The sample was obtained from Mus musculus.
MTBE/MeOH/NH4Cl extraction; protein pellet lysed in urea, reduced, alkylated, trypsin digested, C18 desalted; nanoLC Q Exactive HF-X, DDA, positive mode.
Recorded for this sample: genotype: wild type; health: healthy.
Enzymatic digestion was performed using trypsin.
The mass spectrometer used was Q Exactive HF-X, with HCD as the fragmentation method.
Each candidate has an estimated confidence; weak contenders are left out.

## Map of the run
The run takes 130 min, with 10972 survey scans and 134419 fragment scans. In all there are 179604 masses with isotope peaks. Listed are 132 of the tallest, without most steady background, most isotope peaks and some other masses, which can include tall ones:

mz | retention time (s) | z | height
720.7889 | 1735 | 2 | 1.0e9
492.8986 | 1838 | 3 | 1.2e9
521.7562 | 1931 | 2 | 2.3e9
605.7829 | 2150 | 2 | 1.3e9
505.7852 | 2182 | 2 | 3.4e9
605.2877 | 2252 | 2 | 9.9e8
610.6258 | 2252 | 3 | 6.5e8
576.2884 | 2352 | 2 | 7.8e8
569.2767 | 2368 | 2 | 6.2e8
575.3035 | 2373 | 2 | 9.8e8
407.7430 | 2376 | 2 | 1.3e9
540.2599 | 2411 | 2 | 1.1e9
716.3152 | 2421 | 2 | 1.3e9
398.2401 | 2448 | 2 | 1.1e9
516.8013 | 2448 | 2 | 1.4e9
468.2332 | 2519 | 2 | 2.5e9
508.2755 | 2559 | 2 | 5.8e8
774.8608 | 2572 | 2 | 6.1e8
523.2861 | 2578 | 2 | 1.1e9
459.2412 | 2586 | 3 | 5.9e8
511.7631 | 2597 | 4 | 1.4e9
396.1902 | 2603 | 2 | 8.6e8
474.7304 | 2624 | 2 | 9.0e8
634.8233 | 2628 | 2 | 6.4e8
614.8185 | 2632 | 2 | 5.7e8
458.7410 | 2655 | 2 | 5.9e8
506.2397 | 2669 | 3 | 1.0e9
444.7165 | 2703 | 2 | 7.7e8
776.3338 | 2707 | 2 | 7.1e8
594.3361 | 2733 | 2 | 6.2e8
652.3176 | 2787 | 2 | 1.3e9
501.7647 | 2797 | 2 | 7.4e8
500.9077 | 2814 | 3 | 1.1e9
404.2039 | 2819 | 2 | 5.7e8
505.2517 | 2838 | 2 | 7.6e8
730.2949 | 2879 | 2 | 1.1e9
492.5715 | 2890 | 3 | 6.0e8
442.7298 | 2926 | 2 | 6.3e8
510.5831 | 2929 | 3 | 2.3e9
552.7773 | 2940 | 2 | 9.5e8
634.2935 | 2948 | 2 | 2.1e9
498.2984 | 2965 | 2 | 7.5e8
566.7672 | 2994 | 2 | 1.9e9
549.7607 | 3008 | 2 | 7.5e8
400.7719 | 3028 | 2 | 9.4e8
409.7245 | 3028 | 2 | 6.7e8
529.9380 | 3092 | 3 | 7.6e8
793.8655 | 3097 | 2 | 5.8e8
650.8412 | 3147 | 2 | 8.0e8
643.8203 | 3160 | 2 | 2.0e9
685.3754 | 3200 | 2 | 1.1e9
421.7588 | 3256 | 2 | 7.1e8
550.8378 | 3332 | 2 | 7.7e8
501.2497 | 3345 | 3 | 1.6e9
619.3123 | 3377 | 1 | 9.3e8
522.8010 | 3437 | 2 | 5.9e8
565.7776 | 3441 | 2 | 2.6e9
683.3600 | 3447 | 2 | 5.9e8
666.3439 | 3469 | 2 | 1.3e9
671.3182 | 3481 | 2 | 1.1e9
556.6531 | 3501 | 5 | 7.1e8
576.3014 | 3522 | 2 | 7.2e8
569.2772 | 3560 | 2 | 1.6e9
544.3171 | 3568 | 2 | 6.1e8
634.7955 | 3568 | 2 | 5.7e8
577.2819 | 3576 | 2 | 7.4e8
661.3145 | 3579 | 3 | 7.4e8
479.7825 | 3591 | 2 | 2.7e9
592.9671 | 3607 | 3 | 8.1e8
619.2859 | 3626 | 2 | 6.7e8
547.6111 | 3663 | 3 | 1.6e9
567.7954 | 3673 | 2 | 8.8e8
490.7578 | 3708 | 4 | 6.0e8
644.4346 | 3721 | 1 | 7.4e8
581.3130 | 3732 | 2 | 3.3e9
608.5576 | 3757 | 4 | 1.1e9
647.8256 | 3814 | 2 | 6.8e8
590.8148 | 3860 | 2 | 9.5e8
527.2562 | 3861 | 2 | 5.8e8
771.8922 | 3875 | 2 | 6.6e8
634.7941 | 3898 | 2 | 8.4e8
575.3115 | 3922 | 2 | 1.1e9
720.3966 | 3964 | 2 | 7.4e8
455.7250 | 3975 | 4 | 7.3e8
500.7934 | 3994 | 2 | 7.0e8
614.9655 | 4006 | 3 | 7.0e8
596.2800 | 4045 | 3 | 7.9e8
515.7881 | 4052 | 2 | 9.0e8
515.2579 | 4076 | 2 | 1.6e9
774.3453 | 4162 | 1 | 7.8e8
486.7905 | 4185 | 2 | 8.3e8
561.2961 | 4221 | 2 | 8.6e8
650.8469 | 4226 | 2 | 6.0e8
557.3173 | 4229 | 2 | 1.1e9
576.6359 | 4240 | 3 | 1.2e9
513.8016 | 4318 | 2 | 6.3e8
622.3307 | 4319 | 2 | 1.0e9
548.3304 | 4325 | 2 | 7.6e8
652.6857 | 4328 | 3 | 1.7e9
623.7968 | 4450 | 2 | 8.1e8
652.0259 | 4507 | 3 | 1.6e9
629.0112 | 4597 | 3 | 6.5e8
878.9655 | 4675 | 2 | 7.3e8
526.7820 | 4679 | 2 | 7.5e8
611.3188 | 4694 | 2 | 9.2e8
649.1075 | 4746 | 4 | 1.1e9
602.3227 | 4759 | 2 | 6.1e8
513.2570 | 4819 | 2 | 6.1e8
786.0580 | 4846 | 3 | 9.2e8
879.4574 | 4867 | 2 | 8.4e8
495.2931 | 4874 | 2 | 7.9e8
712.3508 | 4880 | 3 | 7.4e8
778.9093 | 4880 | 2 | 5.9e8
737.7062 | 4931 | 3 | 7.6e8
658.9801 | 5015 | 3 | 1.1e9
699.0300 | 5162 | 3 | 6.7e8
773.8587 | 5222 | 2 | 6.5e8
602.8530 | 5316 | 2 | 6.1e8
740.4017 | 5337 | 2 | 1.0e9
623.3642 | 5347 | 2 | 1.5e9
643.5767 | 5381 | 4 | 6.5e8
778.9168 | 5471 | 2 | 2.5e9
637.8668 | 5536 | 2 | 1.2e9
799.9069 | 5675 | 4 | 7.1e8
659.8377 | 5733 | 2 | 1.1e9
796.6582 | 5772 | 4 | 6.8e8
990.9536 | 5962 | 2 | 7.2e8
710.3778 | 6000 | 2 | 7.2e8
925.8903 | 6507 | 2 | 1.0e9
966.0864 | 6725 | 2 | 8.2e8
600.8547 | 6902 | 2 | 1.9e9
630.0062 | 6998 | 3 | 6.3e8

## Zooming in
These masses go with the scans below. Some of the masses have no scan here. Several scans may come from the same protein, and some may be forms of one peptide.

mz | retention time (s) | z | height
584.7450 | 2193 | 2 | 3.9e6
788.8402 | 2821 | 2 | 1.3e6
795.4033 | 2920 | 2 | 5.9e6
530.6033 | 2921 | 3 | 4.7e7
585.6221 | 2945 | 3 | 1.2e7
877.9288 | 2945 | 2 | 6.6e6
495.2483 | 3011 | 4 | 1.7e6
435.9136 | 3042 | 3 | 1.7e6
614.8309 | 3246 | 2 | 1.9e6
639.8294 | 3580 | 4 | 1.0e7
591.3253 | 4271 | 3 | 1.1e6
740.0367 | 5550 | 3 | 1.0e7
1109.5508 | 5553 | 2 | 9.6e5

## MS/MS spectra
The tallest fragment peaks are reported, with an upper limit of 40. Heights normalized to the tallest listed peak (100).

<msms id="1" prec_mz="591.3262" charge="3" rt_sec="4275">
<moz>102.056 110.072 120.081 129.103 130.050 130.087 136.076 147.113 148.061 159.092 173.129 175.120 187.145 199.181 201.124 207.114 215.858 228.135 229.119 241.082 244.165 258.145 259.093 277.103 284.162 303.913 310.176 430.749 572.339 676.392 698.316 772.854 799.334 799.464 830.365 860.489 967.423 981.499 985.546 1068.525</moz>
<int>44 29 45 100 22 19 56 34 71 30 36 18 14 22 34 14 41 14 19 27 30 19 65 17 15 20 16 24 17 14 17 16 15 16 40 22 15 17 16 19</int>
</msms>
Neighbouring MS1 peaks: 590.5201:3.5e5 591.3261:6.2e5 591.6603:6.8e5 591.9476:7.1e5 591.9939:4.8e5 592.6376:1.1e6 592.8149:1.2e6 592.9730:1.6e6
Assignments:
y1 +E: 148.06
y2 +E: 277.10
b6: 572.34
b8 +QV: 799.46
b9 +W: 985.55
y1-H2O: 130.05
y2-H2O: 259.09
b5-H2O++: 228.14
internal-GVT: 258.15
internal-PSV: 284.16
E immonium: 102.06
W immonium: 159.09
Candidate: KSGVTVQVWKPSVVEE
Match confidence: fairly high

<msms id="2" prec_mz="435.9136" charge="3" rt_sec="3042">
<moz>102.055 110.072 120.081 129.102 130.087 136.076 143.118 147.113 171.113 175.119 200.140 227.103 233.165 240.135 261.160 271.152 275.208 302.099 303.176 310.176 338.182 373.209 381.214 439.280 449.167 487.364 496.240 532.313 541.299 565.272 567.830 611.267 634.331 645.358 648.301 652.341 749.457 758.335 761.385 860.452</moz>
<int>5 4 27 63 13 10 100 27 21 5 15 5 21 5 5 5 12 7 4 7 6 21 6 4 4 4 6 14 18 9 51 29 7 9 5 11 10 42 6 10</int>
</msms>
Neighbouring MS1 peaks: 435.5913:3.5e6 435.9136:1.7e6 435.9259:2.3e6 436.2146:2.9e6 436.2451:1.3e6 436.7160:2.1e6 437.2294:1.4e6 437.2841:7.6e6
Assignments:
y1 +K: 147.11
y3 +PE: 373.21
y5 +PA: 541.30
y5++: 271.15
b3 +TVH: 338.18
b6 +INS: 652.34
y1-H2O: 129.10
y1-NH3: 130.09
b6-H2O: 634.33
E immonium: 102.06
H immonium: 110.07
Candidate: TVHINSIPAPEK
Match confidence: fairly high
Likely interfering peptide: IFDDAYK, 2+, precursor 436.21. Ions: b2 261.16, y2 310.18, y3 381.21, y4 496.24, y5 611.27, y6 758.34

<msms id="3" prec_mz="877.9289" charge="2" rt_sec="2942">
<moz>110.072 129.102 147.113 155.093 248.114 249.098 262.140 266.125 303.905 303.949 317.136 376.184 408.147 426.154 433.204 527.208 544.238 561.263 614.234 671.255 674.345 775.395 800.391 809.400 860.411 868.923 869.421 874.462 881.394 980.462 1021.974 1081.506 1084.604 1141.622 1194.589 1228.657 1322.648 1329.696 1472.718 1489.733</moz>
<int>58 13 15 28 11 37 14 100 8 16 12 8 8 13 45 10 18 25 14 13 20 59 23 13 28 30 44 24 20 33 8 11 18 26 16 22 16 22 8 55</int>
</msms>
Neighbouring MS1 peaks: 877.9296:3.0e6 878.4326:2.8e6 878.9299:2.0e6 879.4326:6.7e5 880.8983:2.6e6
Assignments:
y1 +K: 147.11
y2 +D: 262.14
y3 +N: 376.18
y4 +G: 433.20
y5 +Q: 561.26
y6 +L: 674.35
y7 +T: 775.40
y8 +V: 874.46
y10 +PI: 1084.60
y11 +G: 1141.62
y12 +S: 1228.66
y13 +T: 1329.70
y14 +C(cam): 1489.73
y15++ +Q: 809.40
b2 +HQ: 266.13
b3 +C(cam): 426.15
b4 +T: 527.21
b5 +S: 614.23
b6 +G: 671.26
b8 +PI: 881.39
b9 +V: 980.46
b10 +T: 1081.51
b11 +L: 1194.59
b12 +Q: 1322.65
y1-H2O: 129.10
y5-NH3: 544.24
y14-NH3: 1472.72
y15-H2O++: 800.39
b2-H2O: 248.11
b2-NH3: 249.10
b3-H2O: 408.15
parent-H2O++: 868.92
parent-NH3++: 869.42
H immonium: 110.07
Candidate: HQC(cam)TSGPIVTLQGNDK
Match confidence: high

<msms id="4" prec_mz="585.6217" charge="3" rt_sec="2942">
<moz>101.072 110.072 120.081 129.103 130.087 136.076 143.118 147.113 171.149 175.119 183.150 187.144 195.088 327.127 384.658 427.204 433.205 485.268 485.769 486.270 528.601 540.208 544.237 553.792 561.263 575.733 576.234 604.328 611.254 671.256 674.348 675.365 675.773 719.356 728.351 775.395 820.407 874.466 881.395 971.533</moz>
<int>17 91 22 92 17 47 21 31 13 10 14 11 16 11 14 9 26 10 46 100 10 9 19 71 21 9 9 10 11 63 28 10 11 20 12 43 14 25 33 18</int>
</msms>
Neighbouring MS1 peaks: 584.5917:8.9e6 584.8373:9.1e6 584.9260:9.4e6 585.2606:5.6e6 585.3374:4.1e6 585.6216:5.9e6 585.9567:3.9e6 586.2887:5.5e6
Same neutral mass as scan 3, in a different charge state and at about the same time. The peaks in common include that scan's b6, b8, y1, y4, y5, y6, y7 and y8.
Assignments:
y1 +K: 147.11
y4 +GND: 433.21
y5 +Q: 561.26
y6 +L: 674.35
y7 +T: 775.40
y8 +V: 874.47
b6: 671.26
b7++ +P: 384.66
b8 +I: 881.40
y1-H2O: 129.10
y1-NH3: 130.09
y5-NH3: 544.24
y9-H2O++: 485.27
y9-NH3++: 485.77
b6-H2O++: 327.13
Q immonium: 101.07
H immonium: 110.07
Candidate: HQC(cam)TSGPIVTLQGNDK
Match confidence: high

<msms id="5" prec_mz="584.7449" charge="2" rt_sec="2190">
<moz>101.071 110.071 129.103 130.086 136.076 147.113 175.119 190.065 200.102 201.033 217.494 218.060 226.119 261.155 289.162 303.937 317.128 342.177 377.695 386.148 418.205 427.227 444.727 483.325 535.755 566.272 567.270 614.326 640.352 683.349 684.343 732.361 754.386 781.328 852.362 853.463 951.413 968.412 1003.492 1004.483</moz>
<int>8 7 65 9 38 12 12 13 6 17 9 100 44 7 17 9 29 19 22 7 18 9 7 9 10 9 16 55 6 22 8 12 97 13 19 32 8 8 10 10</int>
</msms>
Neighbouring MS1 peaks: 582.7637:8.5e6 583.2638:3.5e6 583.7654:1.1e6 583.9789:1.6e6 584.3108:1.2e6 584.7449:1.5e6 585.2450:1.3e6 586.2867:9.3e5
Assignments:
y1 +R: 175.12
y3 +GG: 289.16
y4 +E: 418.21
y6 +PV: 614.33
y7 +S(ph): 781.33
y8 +A: 852.36
b2 +GC(cam): 218.06
b3 +V: 317.13
y7-H3PO4: 683.35
y7-H3PO4++: 342.18
y8-H3PO4: 754.39
y8-H3PO4++: 377.70
y9-H3PO4++: 427.23
a2: 190.07
parent-H3PO4++: 535.76
Candidate: GC(cam)VAS(ph)PVEGGR
Match confidence: high

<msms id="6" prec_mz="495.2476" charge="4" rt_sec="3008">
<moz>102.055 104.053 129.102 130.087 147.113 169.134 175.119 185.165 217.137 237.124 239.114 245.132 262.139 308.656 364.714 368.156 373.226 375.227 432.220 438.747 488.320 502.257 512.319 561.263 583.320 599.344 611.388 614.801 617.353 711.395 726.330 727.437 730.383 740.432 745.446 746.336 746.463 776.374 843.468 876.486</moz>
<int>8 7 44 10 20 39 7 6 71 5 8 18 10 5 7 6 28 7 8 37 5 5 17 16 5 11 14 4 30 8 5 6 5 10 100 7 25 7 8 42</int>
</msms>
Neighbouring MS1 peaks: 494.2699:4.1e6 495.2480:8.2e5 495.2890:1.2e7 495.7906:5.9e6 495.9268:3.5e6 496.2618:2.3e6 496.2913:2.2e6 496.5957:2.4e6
Assignments:
y1 +R: 175.12
y5: 583.32
y6 +Q: 711.40
y11++: 614.80
E immonium: 102.06
M immonium: 104.05
Candidate: MEKYVVDSDTVQAHTVR
Match confidence: fairly high
Likely interfering peptide: LRLEVEGQEQER, 3+, precursor 495.93. Ions: y3 432.22, b4 512.32, y4 561.26, b5 611.39, b6 740.43

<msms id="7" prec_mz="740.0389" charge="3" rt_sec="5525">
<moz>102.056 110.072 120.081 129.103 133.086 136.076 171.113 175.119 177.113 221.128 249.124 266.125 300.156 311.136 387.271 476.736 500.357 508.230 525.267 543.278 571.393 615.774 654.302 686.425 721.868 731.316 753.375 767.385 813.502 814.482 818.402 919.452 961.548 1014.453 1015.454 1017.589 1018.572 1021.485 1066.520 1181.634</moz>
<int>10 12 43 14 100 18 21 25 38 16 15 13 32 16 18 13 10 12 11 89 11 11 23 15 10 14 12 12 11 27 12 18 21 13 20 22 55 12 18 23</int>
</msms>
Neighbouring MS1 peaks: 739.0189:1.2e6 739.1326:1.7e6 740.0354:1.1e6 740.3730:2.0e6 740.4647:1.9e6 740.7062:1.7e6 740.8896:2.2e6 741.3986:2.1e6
Assignments:
y5: 543.28
y7 +FQ: 818.40
y8 +T: 919.45
y9 +F: 1066.52
b2 +HQ: 266.13
b5 +PYQ: 654.30
b6 +L: 767.39
b8++ +NA: 476.74
y1-H2O: 129.10
y5-H2O: 525.27
b4-H2O: 508.23
b9-H2O: 1021.49
H immonium: 110.07
F immonium: 120.08
Y immonium: 136.08
Candidate: HQPYQLNASLFTFQPPDSK
Match confidence: fairly high

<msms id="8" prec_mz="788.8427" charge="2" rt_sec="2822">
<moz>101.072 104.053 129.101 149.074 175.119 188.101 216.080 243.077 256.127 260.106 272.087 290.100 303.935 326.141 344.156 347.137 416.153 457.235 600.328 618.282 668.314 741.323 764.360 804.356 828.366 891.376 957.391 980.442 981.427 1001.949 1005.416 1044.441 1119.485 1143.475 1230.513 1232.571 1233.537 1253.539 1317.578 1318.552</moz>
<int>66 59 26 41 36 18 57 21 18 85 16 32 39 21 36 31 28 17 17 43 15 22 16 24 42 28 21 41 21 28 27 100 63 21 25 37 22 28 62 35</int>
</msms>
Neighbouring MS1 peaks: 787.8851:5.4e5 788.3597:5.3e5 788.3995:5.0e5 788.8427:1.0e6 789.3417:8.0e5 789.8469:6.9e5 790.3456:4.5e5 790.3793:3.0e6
Assignments:
y1 +R: 175.12
y6: 741.32
y7 +S: 828.37
y8 +E: 957.39
y9 +S: 1044.44
y12 +SSV: 1317.58
b2 +MQ: 260.11
b3 +S: 347.14
y9-CH4SO: 980.44
b2-NH3: 243.08
b4-H2O: 416.15
Q immonium: 101.07
M immonium: 104.05
Candidate: MQSSVSESSFQM(ox)GR
Match confidence: high
Likely interfering peptide: NTQINNSWGQEER, 2+, precursor 788.37. Ions: b3 344.16, y5 618.28, y9 1119.49, y10 1232.57

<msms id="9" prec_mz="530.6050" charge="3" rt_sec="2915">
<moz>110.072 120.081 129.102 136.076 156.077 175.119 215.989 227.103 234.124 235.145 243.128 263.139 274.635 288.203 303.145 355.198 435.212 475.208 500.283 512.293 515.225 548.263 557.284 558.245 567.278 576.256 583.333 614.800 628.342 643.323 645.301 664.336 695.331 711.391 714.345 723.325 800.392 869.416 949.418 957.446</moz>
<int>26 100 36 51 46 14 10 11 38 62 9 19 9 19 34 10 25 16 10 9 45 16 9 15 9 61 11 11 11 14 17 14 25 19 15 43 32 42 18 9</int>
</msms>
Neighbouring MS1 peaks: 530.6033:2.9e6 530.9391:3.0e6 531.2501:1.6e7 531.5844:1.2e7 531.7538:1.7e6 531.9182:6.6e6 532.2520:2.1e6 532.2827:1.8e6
Relative to scan 6, this peptide measures about 388.17 Da lighter. Shared peaks include that scan's y1, y5, y6 and y11++.
Assignments:
y1 +R: 175.12
y4 +HTV: 512.29
y5 +A: 583.33
y6 +Q: 711.39
y10++: 557.28
y11++ +D: 614.80
y12++ +V: 664.34
b2 +YV: 263.14
a2: 235.15
H immonium: 110.07
Y immonium: 136.08
Candidate: YVVDSDTVQAHTVR
Match confidence: high

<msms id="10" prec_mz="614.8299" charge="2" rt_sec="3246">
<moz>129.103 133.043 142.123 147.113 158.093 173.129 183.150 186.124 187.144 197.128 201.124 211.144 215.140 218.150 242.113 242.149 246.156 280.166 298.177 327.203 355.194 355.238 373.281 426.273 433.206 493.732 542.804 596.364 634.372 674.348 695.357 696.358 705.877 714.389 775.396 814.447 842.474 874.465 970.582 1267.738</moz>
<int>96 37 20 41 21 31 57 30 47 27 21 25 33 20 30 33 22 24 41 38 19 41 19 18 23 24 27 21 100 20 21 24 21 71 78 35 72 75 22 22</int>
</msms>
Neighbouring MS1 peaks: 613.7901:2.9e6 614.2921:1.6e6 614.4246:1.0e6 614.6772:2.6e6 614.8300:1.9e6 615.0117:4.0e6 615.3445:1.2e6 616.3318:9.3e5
Compared with scan 3, this peptide measures about 526.20 Da lighter. Recurring here: that scan's y1, y4, y6, y7 and y8. Moved by the same mass: scan 3's b8 to 355.19 (b4 here).
Assignments:
y1 +K: 147.11
y4 +GND: 433.21
y6 +LQ: 674.35
y7 +T: 775.40
y8 +V: 874.47
y10++ +PI: 542.80
b3 +SGP: 242.11
b4 +I: 355.19
y1-H2O: 129.10
a4: 327.20
Candidate: SGPIVTLQGNDK
Match confidence: high

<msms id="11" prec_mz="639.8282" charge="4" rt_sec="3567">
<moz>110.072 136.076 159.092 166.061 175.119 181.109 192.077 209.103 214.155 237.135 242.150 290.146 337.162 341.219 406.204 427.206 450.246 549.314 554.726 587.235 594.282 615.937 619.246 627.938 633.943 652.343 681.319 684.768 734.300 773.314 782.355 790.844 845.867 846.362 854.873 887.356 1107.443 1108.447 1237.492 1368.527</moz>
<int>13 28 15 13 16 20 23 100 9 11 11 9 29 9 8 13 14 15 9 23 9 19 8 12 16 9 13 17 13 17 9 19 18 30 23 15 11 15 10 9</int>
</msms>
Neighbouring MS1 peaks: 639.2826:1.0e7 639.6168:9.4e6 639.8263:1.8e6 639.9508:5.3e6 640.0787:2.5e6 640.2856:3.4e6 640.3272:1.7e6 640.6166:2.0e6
Assignments:
y1 +R: 175.12
y4 +SSG: 406.20
y6 +ST: 594.28
y7 +S: 681.32
y8 +T: 782.36
b6: 652.34
H immonium: 110.07
Candidate: TVHINSIPAPEKADTSLTSSTSSGR
Match confidence: fairly high
Likely interfering peptide: AHQLVMEGYNWC(cam)HDR, 3+, precursor 639.28. Ions: b2 209.10, y2 290.15, b3 337.16, y3 427.21, b4 450.25, b5 549.31, y4 587.24, y5 773.31, y6 887.36, y8 1107.44

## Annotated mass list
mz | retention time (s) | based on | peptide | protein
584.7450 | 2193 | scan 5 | GC(cam)VAS(ph)PVEGGR | Synpo2
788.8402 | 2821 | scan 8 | MQSSVSESSFQM(ox)GR | Synpo2
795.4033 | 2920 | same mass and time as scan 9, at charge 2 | YVVDSDTVQAHTVR | Synpo2
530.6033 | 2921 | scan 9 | YVVDSDTVQAHTVR | Synpo2
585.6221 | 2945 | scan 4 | HQC(cam)TSGPIVTLQGNDK | Synpo2
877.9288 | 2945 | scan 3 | HQC(cam)TSGPIVTLQGNDK | Synpo2
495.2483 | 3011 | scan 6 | MEKYVVDSDTVQAHTVR | Synpo2
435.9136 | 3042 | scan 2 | TVHINSIPAPEK | Synpo2
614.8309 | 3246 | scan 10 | SGPIVTLQGNDK | Synpo2
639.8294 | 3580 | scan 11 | TVHINSIPAPEKADTSLTSSTSSGR | Synpo2
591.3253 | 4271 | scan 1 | KSGVTVQVWKPSVVEE | Synpo2
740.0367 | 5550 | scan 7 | HQPYQLNASLFTFQPPDSK | Synpo2
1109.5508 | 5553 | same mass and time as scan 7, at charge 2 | HQPYQLNASLFTFQPPDSK | Synpo2

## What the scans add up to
- Scans 1, 2, 3, 4, 5, 6, 7, 8, 9, 10 and 11: 10 peptides of Synaptopodin-2 (Synpo2, Q91YE8). These scans cover residues 202-217, 232-256, 296-306, 538-551, 876-892, 960-978 and 1072-1087 of its 1087 residues.